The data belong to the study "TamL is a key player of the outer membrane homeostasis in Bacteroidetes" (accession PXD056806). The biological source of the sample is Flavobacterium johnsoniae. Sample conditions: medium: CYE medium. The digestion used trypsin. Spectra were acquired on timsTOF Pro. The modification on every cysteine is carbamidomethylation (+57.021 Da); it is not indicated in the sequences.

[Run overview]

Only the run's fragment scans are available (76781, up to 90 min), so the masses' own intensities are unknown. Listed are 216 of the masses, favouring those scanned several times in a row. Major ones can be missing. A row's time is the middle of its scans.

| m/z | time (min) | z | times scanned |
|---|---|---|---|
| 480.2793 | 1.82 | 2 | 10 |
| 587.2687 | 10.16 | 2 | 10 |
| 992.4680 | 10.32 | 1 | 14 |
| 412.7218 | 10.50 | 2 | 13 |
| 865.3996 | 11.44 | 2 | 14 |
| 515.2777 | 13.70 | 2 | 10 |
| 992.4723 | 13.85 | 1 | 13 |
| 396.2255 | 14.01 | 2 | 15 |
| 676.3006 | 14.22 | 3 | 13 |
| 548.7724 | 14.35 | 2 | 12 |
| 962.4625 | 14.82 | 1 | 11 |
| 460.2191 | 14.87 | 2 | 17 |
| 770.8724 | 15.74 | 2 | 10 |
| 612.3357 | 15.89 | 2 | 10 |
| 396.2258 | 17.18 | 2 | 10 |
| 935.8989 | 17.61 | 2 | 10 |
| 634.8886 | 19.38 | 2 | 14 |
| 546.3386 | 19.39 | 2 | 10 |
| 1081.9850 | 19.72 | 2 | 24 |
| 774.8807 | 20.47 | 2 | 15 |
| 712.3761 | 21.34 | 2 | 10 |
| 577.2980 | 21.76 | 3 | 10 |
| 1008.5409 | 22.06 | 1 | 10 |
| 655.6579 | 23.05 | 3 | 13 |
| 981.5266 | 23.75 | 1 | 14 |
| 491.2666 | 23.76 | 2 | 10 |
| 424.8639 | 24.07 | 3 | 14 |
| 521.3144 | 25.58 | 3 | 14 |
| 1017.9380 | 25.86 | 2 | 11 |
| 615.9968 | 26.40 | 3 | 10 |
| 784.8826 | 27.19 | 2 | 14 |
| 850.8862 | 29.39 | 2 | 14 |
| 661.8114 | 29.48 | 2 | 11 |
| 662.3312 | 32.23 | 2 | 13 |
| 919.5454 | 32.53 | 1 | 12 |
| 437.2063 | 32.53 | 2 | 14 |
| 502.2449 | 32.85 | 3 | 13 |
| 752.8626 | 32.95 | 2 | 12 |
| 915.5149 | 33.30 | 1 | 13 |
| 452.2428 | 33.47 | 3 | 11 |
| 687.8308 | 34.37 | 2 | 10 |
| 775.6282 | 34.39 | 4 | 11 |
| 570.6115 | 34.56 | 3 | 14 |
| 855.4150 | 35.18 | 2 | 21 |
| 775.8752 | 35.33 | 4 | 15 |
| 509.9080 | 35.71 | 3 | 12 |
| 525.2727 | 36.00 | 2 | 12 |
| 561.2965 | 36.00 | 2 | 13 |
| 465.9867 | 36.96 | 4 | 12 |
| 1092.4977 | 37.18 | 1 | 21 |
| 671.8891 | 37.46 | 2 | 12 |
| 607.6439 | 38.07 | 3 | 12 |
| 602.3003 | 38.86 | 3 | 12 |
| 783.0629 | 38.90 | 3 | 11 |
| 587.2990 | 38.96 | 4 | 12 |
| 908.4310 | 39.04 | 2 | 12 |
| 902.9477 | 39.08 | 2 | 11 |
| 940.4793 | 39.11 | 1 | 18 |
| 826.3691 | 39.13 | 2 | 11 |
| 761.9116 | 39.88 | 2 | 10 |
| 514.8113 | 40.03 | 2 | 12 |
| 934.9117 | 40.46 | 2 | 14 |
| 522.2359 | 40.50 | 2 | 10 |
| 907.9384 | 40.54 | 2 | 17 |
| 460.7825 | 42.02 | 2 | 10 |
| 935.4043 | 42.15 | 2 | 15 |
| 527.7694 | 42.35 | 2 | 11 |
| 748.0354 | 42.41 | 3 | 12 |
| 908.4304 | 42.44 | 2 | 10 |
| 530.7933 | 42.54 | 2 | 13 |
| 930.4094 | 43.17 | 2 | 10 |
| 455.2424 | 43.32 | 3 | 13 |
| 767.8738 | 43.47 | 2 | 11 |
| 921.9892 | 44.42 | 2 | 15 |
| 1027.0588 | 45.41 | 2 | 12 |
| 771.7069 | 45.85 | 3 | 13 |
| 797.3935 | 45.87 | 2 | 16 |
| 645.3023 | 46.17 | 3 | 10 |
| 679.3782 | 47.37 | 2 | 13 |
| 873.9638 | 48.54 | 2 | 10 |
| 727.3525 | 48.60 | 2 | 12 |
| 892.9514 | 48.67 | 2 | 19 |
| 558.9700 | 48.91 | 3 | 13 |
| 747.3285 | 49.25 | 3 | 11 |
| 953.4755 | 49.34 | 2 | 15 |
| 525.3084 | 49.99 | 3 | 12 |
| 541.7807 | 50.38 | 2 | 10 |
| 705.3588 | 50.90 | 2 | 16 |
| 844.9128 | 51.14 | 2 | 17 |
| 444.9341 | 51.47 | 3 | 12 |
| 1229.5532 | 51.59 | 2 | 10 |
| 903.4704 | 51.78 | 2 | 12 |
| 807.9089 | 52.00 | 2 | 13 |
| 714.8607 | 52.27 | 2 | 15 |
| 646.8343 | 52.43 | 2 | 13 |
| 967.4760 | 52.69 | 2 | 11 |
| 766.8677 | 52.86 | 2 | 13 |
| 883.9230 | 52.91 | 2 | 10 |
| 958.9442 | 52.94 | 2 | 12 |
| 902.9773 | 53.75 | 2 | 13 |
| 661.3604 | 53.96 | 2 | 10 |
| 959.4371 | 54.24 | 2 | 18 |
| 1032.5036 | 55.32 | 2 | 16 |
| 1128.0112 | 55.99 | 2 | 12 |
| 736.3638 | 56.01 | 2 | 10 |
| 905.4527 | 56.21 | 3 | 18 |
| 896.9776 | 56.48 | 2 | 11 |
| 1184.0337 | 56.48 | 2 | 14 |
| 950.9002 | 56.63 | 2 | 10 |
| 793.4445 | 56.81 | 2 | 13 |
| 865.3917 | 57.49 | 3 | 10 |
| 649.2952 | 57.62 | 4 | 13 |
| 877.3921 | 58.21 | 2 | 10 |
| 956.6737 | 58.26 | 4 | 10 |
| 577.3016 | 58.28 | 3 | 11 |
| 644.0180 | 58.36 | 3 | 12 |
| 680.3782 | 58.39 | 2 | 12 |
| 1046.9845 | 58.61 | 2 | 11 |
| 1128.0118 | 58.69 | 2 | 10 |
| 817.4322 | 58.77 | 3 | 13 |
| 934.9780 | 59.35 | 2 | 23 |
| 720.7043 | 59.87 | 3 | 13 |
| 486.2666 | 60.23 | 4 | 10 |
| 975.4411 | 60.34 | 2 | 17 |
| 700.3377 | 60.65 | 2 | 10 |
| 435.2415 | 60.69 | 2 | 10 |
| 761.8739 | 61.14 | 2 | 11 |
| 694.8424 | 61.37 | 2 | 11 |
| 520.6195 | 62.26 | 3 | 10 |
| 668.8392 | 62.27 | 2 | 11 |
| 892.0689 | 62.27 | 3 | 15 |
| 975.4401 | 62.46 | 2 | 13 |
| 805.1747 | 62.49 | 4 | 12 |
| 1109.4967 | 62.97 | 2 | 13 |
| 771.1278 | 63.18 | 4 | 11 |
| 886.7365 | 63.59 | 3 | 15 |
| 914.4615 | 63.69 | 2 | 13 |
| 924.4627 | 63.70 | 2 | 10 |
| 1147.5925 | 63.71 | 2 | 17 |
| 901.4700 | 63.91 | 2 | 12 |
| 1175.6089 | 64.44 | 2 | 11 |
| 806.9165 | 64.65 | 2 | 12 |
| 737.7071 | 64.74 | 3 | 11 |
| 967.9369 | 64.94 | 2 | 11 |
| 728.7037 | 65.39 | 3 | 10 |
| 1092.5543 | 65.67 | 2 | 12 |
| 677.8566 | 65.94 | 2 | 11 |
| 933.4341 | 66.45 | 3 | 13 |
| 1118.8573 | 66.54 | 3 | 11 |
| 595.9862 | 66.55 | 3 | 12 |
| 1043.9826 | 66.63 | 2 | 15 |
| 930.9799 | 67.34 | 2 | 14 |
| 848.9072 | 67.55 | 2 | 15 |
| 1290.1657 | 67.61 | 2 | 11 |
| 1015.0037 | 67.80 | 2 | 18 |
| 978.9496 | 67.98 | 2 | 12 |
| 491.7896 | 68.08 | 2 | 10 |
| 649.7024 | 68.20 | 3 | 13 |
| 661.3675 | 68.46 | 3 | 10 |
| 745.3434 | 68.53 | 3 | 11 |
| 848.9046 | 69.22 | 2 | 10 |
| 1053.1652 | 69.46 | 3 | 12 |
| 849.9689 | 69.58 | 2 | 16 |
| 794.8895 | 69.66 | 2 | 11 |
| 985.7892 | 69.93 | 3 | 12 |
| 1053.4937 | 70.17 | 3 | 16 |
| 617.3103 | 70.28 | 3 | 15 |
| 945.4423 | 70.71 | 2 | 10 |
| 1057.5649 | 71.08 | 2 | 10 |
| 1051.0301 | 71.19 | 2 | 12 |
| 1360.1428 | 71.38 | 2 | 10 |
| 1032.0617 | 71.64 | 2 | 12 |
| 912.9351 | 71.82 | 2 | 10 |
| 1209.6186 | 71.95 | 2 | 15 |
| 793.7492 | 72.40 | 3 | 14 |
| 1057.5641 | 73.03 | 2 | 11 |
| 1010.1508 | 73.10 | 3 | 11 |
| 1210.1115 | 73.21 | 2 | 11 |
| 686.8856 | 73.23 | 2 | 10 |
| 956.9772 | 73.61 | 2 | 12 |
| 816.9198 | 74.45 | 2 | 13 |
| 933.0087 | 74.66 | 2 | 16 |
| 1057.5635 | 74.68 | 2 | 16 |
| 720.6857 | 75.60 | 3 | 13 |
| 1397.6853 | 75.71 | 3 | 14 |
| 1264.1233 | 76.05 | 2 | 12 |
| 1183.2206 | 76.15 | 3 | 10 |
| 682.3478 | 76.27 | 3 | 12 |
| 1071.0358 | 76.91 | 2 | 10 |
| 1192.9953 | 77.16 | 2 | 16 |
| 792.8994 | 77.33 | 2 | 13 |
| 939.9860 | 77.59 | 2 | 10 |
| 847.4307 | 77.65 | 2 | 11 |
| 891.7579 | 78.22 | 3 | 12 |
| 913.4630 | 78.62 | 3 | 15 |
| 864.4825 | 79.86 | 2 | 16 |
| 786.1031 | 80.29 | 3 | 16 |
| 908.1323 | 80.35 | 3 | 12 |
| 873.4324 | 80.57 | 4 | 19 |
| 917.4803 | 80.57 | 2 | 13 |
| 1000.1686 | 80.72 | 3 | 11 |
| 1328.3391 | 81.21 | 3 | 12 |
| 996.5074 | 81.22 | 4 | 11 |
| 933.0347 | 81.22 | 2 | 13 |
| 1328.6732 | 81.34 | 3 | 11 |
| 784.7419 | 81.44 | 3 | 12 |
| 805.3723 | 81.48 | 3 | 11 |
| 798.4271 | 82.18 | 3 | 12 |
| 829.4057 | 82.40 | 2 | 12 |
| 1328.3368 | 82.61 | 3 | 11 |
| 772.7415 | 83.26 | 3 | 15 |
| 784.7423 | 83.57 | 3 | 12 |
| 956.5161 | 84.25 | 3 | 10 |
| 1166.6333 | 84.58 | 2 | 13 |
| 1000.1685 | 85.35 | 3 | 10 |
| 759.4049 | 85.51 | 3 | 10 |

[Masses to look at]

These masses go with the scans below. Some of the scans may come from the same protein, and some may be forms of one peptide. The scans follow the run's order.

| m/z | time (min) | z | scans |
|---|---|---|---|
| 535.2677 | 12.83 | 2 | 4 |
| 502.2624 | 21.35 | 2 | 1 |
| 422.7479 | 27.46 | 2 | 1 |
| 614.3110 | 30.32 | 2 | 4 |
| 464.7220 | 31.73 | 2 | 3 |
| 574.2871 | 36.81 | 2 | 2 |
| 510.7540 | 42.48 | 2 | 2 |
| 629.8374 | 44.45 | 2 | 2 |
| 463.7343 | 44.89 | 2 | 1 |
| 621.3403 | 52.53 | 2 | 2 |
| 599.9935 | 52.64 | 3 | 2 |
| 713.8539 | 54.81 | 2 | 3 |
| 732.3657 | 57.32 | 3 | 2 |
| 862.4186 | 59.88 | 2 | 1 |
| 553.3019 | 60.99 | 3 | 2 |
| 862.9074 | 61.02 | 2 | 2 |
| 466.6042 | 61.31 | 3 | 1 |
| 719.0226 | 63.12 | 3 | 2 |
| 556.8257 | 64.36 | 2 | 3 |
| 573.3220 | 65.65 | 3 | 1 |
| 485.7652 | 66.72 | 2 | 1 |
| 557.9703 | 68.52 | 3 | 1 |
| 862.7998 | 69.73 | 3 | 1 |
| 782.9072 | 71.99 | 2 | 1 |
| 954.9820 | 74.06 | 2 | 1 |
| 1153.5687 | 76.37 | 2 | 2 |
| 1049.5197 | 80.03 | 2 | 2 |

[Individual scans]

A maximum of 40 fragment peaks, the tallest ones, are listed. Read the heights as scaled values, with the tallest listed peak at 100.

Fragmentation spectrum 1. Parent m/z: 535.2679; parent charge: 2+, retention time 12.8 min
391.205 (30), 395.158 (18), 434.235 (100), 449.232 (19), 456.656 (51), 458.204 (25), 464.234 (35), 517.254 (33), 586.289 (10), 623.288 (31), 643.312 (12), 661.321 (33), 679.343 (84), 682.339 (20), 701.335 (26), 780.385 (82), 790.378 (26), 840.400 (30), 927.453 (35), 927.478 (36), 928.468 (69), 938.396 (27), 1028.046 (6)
Top candidate: AAFTGSTTTGR (90%)
From: Aldehyde dehydrogenase (Fjoh_2967, A5FFM7)
Peak assignments: 391.205 = b4; 434.235 = y4; 464.234 = y9^2; 661.321 = y7-18; 679.343 = y7; 780.385 = y8; 927.453 = y9

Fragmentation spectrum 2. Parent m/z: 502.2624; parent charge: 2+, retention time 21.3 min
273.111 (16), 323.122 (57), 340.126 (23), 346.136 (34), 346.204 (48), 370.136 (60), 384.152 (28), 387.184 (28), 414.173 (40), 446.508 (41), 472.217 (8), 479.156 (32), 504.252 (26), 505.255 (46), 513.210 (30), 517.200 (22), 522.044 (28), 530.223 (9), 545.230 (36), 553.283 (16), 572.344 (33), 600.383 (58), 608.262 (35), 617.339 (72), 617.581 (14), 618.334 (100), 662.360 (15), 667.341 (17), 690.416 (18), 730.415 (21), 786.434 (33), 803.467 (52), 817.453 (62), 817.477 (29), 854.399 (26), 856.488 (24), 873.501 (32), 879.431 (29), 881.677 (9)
Top candidate: ADSIINASGR (90%)
From: Imidazolonepropionase (hutI, A5FB49)
Peak assignments: 387.184 = b4; 504.252 = y5; 617.339 = y6; 667.341 = b7-18; 730.415 = y7; 817.453 = y8

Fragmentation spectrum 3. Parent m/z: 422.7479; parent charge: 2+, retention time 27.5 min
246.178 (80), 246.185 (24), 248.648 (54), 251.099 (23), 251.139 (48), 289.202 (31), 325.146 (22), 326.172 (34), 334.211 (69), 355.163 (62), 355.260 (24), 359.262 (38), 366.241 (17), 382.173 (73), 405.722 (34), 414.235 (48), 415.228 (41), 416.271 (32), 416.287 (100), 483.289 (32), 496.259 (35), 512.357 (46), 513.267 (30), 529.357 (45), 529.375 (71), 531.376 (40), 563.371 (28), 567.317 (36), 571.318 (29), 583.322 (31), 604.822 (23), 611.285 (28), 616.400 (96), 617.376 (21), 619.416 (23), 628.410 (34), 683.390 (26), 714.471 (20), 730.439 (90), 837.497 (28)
Top candidate: NNSLGLVK (99%)
From: Murein L,D-transpeptidase YcbB/YkuD (SAMN05444388_102545, A0A1M5JI62)
Peak assignments: 246.178 = y2; 359.262 = y3; 414.235 = p-17^2; 416.287 = y4; 529.375 = y5; 616.400 = y6; 730.439 = y7

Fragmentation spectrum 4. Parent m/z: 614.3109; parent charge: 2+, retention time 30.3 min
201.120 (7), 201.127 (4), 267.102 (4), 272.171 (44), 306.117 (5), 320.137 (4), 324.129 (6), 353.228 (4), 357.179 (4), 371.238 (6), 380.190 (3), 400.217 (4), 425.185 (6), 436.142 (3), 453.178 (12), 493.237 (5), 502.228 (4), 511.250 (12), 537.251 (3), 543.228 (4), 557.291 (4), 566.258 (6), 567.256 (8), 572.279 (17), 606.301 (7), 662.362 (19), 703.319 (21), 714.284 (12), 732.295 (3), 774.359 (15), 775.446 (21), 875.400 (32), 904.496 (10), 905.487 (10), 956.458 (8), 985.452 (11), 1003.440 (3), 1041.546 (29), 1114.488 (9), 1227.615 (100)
Top candidate: DAHEIYQVPR (99%)
From: Aldehyde dehydrogenase (Fjoh_2967, A5FFM7)
Peak assignments: 272.171 = y2; 306.117 = b3-18; 324.129 = b3; 353.228 = y3-18; 371.238 = y3; 380.190 = internal HEI; 453.178 = b4; 566.258 = b5; 662.362 = y5; 775.446 = y6; 904.496 = y7; 956.458 = b8; 1041.546 = y8; 1227.615 = p

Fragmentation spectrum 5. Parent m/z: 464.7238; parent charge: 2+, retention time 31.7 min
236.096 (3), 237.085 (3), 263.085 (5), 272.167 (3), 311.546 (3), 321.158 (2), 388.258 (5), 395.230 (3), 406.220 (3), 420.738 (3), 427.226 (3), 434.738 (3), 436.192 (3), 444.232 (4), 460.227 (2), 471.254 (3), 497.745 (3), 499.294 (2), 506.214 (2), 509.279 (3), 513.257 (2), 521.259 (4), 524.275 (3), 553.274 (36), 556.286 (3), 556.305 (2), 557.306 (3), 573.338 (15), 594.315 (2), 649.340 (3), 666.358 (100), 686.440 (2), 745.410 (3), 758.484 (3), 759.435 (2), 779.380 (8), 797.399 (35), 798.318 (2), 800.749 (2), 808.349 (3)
Top candidate: MMLSQYR (85%)
From: Aldehyde dehydrogenase (Fjoh_2967, A5FFM7)
Peak assignments: 263.085 = b2; 321.158 = y2-17; 553.274 = y4; 649.340 = y5-17; 666.358 = y5; 779.380 = y6-18; 797.399 = y6

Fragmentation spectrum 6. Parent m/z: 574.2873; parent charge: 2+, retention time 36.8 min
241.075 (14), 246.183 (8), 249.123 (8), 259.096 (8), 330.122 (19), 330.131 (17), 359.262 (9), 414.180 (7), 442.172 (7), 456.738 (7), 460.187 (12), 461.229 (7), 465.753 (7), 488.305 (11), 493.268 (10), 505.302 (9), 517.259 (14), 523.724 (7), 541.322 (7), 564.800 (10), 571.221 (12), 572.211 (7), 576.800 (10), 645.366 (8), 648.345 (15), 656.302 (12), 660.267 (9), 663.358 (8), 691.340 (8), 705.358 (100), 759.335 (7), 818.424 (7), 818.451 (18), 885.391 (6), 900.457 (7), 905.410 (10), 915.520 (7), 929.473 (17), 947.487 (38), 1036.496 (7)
Top candidate: AEELGCEIVK (99%)
From: 2-dehydro-3-deoxyphosphogluconate aldolase / (4S)-4-hydroxy-2-oxoglutarate aldolase (SAMN05444388_10715, A0A1M6YIA2)
Peak assignments: 246.183 = y2; 330.131 = b3; 359.262 = y3; 460.187 = internal ELGC; 488.305 = y4; 648.345 = y5; 660.267 = b6; 705.358 = y6; 818.451 = y7; 929.473 = y8-18; 947.487 = y8

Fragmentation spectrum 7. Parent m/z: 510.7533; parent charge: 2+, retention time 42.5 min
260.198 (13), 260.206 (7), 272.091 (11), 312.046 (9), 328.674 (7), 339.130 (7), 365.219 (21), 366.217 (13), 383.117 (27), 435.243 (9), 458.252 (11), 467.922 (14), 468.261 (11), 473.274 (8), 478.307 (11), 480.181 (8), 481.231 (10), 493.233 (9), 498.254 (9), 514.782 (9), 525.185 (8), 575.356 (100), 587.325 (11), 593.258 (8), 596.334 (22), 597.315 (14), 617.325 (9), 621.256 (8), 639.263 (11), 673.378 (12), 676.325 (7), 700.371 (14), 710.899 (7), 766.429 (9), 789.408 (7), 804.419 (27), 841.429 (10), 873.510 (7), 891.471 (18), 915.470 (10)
Top candidate: ESDNPLAFK (99%)
From: Xylose isomerase (xylA, A5FID3)
Peak assignments: 365.219 = y3; 478.307 = y4; 525.185 = b5-18; 575.356 = y5; 639.263 = b6-17; 804.419 = y7; 891.471 = y8

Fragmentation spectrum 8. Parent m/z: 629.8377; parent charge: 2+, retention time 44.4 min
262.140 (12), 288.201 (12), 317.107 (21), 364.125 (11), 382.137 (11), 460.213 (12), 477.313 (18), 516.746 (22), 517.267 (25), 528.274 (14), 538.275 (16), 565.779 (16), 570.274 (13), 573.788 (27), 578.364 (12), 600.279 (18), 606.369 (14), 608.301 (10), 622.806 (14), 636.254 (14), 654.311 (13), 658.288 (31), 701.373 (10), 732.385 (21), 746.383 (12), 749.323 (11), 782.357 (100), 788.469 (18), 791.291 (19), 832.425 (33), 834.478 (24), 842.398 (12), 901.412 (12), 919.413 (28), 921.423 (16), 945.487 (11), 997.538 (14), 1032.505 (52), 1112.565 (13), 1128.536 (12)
Top candidate: LLIHEDIYDK (99%)
From: Aldehyde dehydrogenase (Fjoh_2967, A5FFM7)
Peak assignments: 262.140 = y2; 364.125 = internal HED-18; 382.137 = internal HED; 460.213 = y7^2; 477.313 = b4; 516.746 = y8^2; 578.364 = a5; 606.369 = b5; 782.357 = y6; 834.478 = b7; 901.412 = y7-18; 919.413 = y7; 997.538 = b8; 1032.505 = y8; 1112.565 = b9

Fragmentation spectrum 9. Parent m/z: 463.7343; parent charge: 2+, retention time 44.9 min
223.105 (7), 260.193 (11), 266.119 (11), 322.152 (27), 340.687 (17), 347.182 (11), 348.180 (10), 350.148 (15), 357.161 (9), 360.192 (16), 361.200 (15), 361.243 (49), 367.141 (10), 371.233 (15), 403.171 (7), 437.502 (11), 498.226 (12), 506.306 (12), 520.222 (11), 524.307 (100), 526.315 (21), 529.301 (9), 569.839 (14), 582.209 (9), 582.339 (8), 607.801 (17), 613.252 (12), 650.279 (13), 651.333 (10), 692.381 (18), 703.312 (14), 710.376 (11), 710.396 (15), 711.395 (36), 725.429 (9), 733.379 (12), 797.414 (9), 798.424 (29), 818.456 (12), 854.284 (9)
Top candidate: ESWYTLK (50%); ESWYTIK (50%)
The sequence fits with Ile and with Leu.
From: Murein L,D-transpeptidase YcbB/YkuD (SAMN05444388_102545, A0A1M5JI62)
Peak assignments (top candidate): 260.193 = y2; 347.182 = y5-17^2; 361.243 = y3; 524.307 = y4; 692.381 = y5-18; 710.396 = y5; 797.414 = y6

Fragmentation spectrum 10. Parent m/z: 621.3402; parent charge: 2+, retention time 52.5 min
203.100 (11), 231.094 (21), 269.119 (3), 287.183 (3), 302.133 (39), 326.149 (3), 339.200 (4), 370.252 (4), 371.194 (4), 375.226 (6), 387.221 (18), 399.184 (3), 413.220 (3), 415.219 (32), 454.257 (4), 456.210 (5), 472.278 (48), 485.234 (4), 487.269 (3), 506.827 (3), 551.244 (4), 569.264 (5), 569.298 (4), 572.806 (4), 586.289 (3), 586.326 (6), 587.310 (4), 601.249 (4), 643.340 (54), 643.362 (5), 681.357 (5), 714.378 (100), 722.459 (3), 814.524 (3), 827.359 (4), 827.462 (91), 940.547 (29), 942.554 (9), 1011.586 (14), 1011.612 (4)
Top candidate: TEAIIAGNPLDK (99%)
From: Aldehyde dehydrogenase (Fjoh_2967, A5FFM7)
Peak assignments: 203.100 = a2; 231.094 = b2; 302.133 = b3; 375.226 = y3; 387.221 = a4; 415.219 = b4; 472.278 = y4; 569.298 = y5-17; 586.326 = y5; 643.340 = y6; 714.378 = y7; 827.462 = y8; 940.547 = y9; 1011.586 = y10

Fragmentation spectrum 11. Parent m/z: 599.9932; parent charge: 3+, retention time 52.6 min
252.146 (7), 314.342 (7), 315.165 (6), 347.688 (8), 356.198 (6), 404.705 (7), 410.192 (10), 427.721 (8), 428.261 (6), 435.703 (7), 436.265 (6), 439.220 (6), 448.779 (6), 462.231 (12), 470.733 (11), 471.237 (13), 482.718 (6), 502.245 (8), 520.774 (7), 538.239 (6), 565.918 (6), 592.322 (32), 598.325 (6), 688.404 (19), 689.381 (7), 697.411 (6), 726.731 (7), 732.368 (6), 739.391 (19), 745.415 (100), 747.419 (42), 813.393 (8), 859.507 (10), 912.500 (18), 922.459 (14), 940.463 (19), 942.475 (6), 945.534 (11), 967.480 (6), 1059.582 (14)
Top candidate: IHVNQFNSIGGIQSGVK (90%)
From: Imidazolonepropionase (hutI, A5FB49)
Peak assignments: 315.165 = internal NSI; 462.231 = b8-17^2; 470.733 = b8^2; 592.322 = b5; 688.404 = y7; 739.391 = b6; 745.415 = y8; 922.459 = b8-18; 940.463 = b8; 945.534 = y10; 1059.582 = y11

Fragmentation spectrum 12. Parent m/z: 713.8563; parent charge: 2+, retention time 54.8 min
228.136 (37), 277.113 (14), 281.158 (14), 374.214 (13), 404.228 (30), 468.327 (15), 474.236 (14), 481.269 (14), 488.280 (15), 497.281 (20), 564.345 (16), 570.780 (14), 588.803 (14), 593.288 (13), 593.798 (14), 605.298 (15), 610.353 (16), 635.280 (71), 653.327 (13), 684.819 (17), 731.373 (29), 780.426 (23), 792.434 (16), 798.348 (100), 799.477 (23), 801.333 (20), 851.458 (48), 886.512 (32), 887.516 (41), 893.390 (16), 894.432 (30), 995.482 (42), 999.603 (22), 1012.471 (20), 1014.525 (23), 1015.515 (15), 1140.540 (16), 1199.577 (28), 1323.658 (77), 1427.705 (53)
Top candidate: INGFTYEEIANR (90%)
From: Imidazolonepropionase (hutI, A5FB49)
Peak assignments: 228.136 = b2; 731.373 = y6; 894.432 = y7; 995.482 = y8; 1199.577 = y10

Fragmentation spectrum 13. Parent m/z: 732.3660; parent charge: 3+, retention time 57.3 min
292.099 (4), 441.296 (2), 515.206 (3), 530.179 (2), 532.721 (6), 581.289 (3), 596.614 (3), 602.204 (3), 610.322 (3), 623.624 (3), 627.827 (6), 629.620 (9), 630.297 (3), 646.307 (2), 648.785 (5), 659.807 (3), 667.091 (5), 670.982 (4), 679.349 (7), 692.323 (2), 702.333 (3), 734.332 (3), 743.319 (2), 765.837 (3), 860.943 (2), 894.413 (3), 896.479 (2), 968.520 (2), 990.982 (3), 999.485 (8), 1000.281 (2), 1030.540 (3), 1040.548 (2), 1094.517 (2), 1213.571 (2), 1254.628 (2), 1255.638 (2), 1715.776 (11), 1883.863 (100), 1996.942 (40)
Top candidate: VVLPAWCDSHTHIVYAGNR (90%)
From: Imidazolonepropionase (hutI, A5FB49)
Peak assignments: 515.206 = internal PAWC; 627.827 = y11^2; 679.349 = y6; 702.333 = b12^2; 1030.540 = y9; 1254.628 = y11; 1255.638 = y11 isotope; 1715.776 = y14; 1883.863 = y16; 1996.942 = y17

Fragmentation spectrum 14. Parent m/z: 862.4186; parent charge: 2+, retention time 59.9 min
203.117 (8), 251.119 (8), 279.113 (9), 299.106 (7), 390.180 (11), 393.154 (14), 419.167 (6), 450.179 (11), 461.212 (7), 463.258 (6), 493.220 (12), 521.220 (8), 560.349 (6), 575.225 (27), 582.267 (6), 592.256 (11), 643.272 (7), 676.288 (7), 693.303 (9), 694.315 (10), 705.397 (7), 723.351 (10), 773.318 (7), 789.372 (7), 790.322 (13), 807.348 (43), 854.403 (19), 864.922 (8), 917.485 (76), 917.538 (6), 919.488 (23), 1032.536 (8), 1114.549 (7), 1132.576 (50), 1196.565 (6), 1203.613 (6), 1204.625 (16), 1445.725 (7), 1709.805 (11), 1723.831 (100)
Top candidate: FMNGAATNPDFNVVAR (99%)
From: Xylose isomerase (xylA, A5FID3)
Peak assignments: 251.119 = a2; 279.113 = b2; 393.154 = b3; 450.179 = b4; 493.220 = a5; 521.220 = b5; 575.225 = b6-17; 592.256 = b6; 676.288 = b7-17; 693.303 = b7; 705.397 = y6; 723.351 = y14^2; 790.322 = b8-17; 807.348 = b8; 917.485 = y8; 1114.549 = y10-18; 1132.576 = y10; 1203.613 = y11; 1445.725 = y14; 1723.831 = p

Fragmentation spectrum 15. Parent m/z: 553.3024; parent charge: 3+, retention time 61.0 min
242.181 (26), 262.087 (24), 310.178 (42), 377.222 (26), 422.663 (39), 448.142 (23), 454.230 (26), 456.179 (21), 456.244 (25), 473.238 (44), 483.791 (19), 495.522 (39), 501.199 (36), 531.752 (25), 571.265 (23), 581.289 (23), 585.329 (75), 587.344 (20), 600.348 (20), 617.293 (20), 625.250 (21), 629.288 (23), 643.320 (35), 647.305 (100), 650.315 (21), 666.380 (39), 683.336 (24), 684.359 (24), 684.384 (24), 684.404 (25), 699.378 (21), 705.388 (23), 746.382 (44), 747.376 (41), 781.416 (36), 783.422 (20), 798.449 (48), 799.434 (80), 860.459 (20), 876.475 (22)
Top candidate: no reliable match

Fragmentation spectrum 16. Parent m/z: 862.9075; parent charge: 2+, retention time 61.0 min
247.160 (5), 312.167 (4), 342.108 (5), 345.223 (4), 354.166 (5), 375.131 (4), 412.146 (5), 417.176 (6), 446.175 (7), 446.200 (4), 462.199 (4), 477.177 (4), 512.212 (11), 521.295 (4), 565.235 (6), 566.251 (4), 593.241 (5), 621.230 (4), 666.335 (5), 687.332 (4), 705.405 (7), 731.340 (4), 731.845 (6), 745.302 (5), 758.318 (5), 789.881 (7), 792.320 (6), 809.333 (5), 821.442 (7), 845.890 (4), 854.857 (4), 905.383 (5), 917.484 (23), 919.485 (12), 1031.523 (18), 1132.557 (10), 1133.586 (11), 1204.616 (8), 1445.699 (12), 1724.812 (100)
Compared with scan 14, this peptide measures about 0.98 Da heavier. Recurring here: that scan's y6, y8 and y10. Shifted by that mass: scan 14's b6 to 593.241.
Top candidate: FMN(+0.98)GAATNPDFNVVAR (75%)
From: Xylose isomerase (xylA, A5FID3), if the peptide is right
Peak assignments: 345.223 = y3; 375.131 = internal MN(+0.98)GA; 593.241 = b6; 666.335 = y13^2; 705.405 = y6; 905.383 = b9; 917.484 = y8; 1031.523 = y9; 1132.557 = y10; 1724.812 = p

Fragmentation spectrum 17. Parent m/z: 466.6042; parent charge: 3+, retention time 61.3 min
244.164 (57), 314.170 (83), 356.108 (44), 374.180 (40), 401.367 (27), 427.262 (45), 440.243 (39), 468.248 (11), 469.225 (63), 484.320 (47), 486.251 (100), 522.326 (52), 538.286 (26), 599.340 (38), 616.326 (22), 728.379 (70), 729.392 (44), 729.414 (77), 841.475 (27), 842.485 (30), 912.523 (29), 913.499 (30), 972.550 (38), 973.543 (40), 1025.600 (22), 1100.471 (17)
Top candidate: ELAIEILKEDPK (99%)
From: Murein L,D-transpeptidase YcbB/YkuD (SAMN05444388_102545, A0A1M5JI62)
Peak assignments: 244.164 = y2; 314.170 = b3; 427.262 = b4; 486.251 = internal LKED; 538.286 = b5-18; 616.326 = y5; 729.414 = y6; 842.485 = y7

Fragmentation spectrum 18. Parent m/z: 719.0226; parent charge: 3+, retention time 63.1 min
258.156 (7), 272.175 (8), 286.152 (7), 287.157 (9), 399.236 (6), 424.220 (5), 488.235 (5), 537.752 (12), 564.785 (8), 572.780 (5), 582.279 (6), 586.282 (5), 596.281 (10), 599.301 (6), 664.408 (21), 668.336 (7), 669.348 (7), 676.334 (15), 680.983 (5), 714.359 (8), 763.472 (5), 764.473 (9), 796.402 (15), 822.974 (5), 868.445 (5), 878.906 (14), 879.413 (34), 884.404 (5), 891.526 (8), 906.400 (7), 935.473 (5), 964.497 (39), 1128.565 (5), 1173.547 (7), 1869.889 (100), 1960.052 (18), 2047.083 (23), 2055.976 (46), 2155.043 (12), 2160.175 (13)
Top candidate: VWINQYHSYPAGAPFGGYK (90%)
From: Aldehyde dehydrogenase (Fjoh_2967, A5FFM7)
Peak assignments: 258.156 = a2; 286.152 = b2; 399.236 = b3; 424.220 = y4; 596.281 = b9^2; 668.336 = y6; 676.334 = y13^2; 796.402 = y8; 878.906 = y16^2; 964.497 = y10; 1173.547 = b9-18; 1869.889 = y17; 2055.976 = y18; 2155.043 = p

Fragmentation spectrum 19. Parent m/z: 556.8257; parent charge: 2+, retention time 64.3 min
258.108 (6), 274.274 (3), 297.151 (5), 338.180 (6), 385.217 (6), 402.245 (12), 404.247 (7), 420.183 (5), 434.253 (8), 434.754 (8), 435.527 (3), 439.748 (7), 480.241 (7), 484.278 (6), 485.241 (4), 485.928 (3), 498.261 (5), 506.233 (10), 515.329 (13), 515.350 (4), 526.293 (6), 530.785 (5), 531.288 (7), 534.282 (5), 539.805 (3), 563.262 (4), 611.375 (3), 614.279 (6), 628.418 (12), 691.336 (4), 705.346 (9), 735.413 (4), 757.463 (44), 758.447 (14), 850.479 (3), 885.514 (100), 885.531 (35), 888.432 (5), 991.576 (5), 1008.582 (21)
Top candidate: NIQELLQVR (99%)
From: Imidazolonepropionase (hutI, A5FB49)
Peak assignments: 258.108 = internal QE; 338.180 = b3-18; 385.217 = y3-17; 402.245 = y3; 434.253 = y7-18^2; 434.754 = y7-17^2; 484.278 = internal IQEL; 485.241 = b4; 515.329 = y4; 628.418 = y5; 757.463 = y6; 885.514 = y7

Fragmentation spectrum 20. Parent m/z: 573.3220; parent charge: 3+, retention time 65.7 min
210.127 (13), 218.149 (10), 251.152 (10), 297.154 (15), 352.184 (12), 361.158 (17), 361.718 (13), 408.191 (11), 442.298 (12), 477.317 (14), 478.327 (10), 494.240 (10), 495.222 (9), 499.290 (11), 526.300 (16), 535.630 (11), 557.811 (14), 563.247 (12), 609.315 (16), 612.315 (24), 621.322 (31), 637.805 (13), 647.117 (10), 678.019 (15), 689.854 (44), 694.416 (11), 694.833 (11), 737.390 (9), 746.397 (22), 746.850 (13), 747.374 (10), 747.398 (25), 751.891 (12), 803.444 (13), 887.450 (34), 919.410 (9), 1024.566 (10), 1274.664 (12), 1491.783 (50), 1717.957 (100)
Relative to scan 8, the neutral mass is about 459.28 Da heavier. Shared peaks include scan 8's b4. Moved by the same mass, divided by the ion's charge: that scan's y7^2 to 689.854 (y11^2 here), y8 to 1491.783 (y12 here), y8^2 to 746.397 (y12^2 here).
Top candidate: LLIHEDIYDKFIAK (90%)
From: Aldehyde dehydrogenase (Fjoh_2967, A5FFM7)
Peak assignments: 218.149 = y2; 477.317 = b4; 495.222 = internal IHED; 499.290 = y8^2; 535.630 = y13^3; 612.315 = b10-17^2; 621.322 = y10^2; 689.854 = y11^2; 737.390 = y12-18^2; 746.397 = y12^2; 1491.783 = y12; 1717.957 = p

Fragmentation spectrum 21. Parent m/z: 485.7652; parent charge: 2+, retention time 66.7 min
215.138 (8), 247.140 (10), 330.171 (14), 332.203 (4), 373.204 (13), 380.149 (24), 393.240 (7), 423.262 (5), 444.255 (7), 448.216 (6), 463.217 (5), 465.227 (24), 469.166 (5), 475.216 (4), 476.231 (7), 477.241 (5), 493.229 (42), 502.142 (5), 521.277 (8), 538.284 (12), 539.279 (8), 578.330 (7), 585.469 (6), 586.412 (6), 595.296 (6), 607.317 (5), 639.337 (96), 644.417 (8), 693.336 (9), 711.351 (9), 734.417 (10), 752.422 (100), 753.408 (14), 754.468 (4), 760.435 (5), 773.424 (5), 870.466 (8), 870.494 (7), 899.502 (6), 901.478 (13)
Top candidate: AFITDYLK (99%)
From: Xylose isomerase (xylA, A5FID3)
Peak assignments: 215.138 = internal IT; 332.203 = b3; 380.149 = internal TDY; 423.262 = y3; 493.229 = internal ITDY; 538.284 = y4; 639.337 = y5; 693.336 = b6-18; 734.417 = y6-18; 752.422 = y6; 899.502 = y7

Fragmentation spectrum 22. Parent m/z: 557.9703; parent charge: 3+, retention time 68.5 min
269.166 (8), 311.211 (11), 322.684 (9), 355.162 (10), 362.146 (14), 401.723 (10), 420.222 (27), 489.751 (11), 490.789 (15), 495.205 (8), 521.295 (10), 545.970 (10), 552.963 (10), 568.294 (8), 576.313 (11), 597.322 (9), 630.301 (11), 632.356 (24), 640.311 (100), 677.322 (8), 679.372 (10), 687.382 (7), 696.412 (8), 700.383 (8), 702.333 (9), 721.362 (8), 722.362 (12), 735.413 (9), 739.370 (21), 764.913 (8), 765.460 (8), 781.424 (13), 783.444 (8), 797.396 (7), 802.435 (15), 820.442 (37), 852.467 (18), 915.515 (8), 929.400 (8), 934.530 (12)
Top candidate: KSTTTITSIVGYWSK (90%)
From: Hypothetical lipoprotein (Fjoh_0405, A5FMX3)
Peak assignments: 401.723 = b8-18^2; 420.222 = y3; 632.356 = b6; 640.311 = y5; 721.362 = y6-18; 722.362 = y6-17; 739.370 = y6; 802.435 = b8-18; 820.442 = b8; 852.467 = y7; 915.515 = b9-18

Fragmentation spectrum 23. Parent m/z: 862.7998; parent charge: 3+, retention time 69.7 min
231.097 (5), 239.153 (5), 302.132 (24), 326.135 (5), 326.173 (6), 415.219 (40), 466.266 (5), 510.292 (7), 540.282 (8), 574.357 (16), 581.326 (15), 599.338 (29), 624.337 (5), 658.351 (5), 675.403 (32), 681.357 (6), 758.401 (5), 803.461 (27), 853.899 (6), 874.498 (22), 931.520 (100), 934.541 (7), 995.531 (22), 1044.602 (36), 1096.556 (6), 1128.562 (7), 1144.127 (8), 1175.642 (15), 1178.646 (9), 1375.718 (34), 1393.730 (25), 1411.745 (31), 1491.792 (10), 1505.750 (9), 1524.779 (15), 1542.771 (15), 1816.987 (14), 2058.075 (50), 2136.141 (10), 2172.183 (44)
Relative to scan 10, this peptide measures about 1344.71 Da heavier. Recurring here: scan 10's b2, b3 and b4. Shifted by that mass: that scan's y4 to 1816.987 (y17 here), y8 to 2172.183 (y21 here).
Top candidate: TEAIIAGNPLDKSTMIGAQTSLVQK (99%)
From: Aldehyde dehydrogenase (Fjoh_2967, A5FFM7)
Peak assignments: 231.097 = b2; 302.132 = b3; 326.173 = internal PLD; 415.219 = b4; 466.266 = y9^2; 510.292 = b5-18; 574.357 = y5; 581.326 = b6-18; 599.338 = b6; 675.403 = y6; 803.461 = y7; 874.498 = y8; 931.520 = y9; 1044.602 = y10; 1175.642 = y11; 1178.646 = y23^2; 1393.730 = b14-18; 1411.745 = b14; 1524.779 = b15-18; 1542.771 = b15; 1816.987 = y17; 2172.183 = y21

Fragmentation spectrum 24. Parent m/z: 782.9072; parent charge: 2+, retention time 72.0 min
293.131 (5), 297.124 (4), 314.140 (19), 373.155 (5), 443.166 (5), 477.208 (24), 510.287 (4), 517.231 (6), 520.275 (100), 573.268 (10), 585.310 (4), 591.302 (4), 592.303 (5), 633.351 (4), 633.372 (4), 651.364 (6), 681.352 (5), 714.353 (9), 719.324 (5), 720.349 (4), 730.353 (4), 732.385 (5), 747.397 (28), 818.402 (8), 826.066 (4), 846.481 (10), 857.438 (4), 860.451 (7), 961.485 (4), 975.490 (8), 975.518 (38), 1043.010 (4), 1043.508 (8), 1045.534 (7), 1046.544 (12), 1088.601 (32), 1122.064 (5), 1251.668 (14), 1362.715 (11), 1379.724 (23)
Top candidate: GQQYIEVNIPEFK (99%)
From: Murein L,D-transpeptidase YcbB/YkuD (SAMN05444388_102545, A0A1M5JI62)
Peak assignments: 297.124 = b3-17; 314.140 = b3; 477.208 = b4; 520.275 = y4; 573.268 = b5-17; 633.351 = y5; 681.352 = y11-18^2; 719.324 = b6; 747.397 = y6; 818.402 = b7; 846.481 = y7; 975.518 = y8; 1045.534 = b9; 1088.601 = y9; 1251.668 = y10; 1362.715 = y11-17; 1379.724 = y11

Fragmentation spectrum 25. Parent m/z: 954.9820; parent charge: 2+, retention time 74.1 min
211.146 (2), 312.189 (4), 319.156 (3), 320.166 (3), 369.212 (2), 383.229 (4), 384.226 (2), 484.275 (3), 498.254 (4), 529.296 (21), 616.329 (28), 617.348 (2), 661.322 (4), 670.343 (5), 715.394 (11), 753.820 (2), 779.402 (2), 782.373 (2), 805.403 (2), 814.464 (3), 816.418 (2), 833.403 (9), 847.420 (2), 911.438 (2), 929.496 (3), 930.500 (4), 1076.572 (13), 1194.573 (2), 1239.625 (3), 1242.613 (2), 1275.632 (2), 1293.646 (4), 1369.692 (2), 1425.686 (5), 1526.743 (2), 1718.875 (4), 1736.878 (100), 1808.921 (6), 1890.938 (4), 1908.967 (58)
Top candidate: TAPITGEYFDVVSPIDGK (99%)
From: Aldehyde dehydrogenase (Fjoh_2967, A5FFM7)
Peak assignments: 312.189 = internal PIT; 319.156 = y3; 369.212 = internal PITG; 383.229 = b4; 484.275 = b5; 498.254 = internal PITGE; 529.296 = y5; 616.329 = y6; 661.322 = internal PITGEY; 670.343 = b7; 715.394 = y7; 805.403 = a8; 814.464 = y8; 833.403 = b8; 929.496 = y9; 1076.572 = y10; 1194.573 = b11; 1239.625 = y11; 1275.632 = b12-18; 1293.646 = b12; 1425.686 = y13; 1526.743 = y14; 1718.875 = y16-18; 1736.878 = y16; 1908.967 = p

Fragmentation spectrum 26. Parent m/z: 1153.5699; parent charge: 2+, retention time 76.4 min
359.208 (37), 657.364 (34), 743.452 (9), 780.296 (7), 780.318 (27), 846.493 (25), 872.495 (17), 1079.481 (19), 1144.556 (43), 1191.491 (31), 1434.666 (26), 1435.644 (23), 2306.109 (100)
Top candidate: AIEGAVLFALNQGEICTCPSR (60%)
From: Aldehyde dehydrogenase (Fjoh_2967, A5FFM7), if the peptide is right
Peak assignments: 359.208 = y3; 780.318 = y6; 872.495 = b9; 1079.481 = y9; 1144.556 = p-18^2; 1434.666 = y12

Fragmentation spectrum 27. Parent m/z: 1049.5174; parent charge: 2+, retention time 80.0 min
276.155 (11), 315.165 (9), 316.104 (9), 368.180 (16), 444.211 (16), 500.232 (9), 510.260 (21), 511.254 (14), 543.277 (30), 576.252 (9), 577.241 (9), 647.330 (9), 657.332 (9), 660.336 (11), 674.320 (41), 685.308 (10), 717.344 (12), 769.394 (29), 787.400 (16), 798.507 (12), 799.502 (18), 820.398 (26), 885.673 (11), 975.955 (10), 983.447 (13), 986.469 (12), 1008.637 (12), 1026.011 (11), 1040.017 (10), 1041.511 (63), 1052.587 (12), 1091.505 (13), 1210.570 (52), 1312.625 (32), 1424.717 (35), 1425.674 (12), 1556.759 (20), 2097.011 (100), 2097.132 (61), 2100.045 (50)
Top candidate: VNTDLMITNLYFYYAEK (99%)
From: Murein L,D-transpeptidase YcbB/YkuD (SAMN05444388_102545, A0A1M5JI62)
Peak assignments: 276.155 = y2; 315.165 = b3; 444.211 = internal NTDL; 510.260 = y4; 543.277 = b5; 674.320 = b6; 769.394 = b7-18; 787.400 = b7; 820.398 = y6; 983.447 = y7; 1210.570 = y9; 1424.717 = y11

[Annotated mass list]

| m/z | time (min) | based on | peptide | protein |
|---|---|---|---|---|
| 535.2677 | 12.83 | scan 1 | AAFTGSTTTGR | Aldehyde dehydrogenase (A5FFM7) |
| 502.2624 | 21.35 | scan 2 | ADSIINASGR | hutI |
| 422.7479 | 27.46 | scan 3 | NNSLGLVK | Murein L,D-transpeptidase YcbB/YkuD (A0A1M5JI62) |
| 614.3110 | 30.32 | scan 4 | DAHEIYQVPR | Aldehyde dehydrogenase (A5FFM7) |
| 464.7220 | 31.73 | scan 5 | MMLSQYR | Aldehyde dehydrogenase (A5FFM7) |
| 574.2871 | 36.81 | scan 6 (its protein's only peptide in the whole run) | AEELGCEIVK | 2-dehydro-3-deoxyphosphogluconate aldolase / (4S)-4-hydroxy-2-oxoglutarate aldolase (A0A1M6YIA2) (rests on one peptide) |
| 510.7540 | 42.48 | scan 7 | ESDNPLAFK | xylA |
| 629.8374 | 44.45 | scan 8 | LLIHEDIYDK | Aldehyde dehydrogenase (A5FFM7) |
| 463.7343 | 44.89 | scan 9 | ESWYTLK (I or L uncertain) | Murein L,D-transpeptidase YcbB/YkuD (A0A1M5JI62) |
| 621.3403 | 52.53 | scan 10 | TEAIIAGNPLDK | Aldehyde dehydrogenase (A5FFM7) |
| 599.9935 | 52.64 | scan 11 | IHVNQFNSIGGIQSGVK | hutI |
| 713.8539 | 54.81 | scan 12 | INGFTYEEIANR | hutI |
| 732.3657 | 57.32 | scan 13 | VVLPAWCDSHTHIVYAGNR | hutI |
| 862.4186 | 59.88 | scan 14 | FMNGAATNPDFNVVAR | xylA |
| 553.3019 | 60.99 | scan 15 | unlabelled | - |
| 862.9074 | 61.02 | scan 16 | FMN(+0.98)GAATNPDFNVVAR (uncertain) | xylA, if the peptide is right |
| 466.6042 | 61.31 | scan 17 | ELAIEILKEDPK | Murein L,D-transpeptidase YcbB/YkuD (A0A1M5JI62) |
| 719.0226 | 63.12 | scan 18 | VWINQYHSYPAGAPFGGYK | Aldehyde dehydrogenase (A5FFM7) |
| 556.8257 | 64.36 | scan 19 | NIQELLQVR | hutI |
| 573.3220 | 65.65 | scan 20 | LLIHEDIYDKFIAK | Aldehyde dehydrogenase (A5FFM7) |
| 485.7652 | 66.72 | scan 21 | AFITDYLK | xylA |
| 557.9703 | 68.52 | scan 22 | KSTTTITSIVGYWSK | Hypothetical lipoprotein (A5FMX3) |
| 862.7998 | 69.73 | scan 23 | TEAIIAGNPLDKSTMIGAQTSLVQK | Aldehyde dehydrogenase (A5FFM7) |
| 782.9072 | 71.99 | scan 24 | GQQYIEVNIPEFK | Murein L,D-transpeptidase YcbB/YkuD (A0A1M5JI62) |
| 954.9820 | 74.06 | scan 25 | TAPITGEYFDVVSPIDGK | Aldehyde dehydrogenase (A5FFM7) |
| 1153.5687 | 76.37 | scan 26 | AIEGAVLFALNQGEICTCPSR (uncertain) | Aldehyde dehydrogenase (A5FFM7), if the peptide is right |
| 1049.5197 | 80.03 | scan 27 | VNTDLMITNLYFYYAEK | Murein L,D-transpeptidase YcbB/YkuD (A0A1M5JI62) |

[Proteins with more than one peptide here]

- Scans 1, 4, 5, 8, 10, 18, 20, 23 and 25: 9 peptides of Aldehyde dehydrogenase (Fjoh_2967, A5FFM7). These scans cover residues 23-40, 231-241, 302-315, 320-344, 433-442, 449-467 and 478-484 of its 501 residues. Scan 26 may belong here too.
- Scans 2, 11, 12, 13 and 19: 5 peptides of Imidazolonepropionase (hutI, A5FB49). These scans cover residues 7-15, 59-87, 95-106 and 247-263 of its 411 residues.
- Scans 3, 9, 17, 24 and 27: 5 peptides of Murein L,D-transpeptidase YcbB/YkuD (SAMN05444388_102545, A0A1M5JI62). These scans cover residues 126-142, 312-324, 405-412, 451-462 and 477-483 of its 523 residues.
- Scans 7, 14 and 21: 3 peptides of Xylose isomerase (xylA, A5FID3). These scans cover residues 22-30, 125-132 and 155-170 of its 441 residues. Scan 16 may belong here too.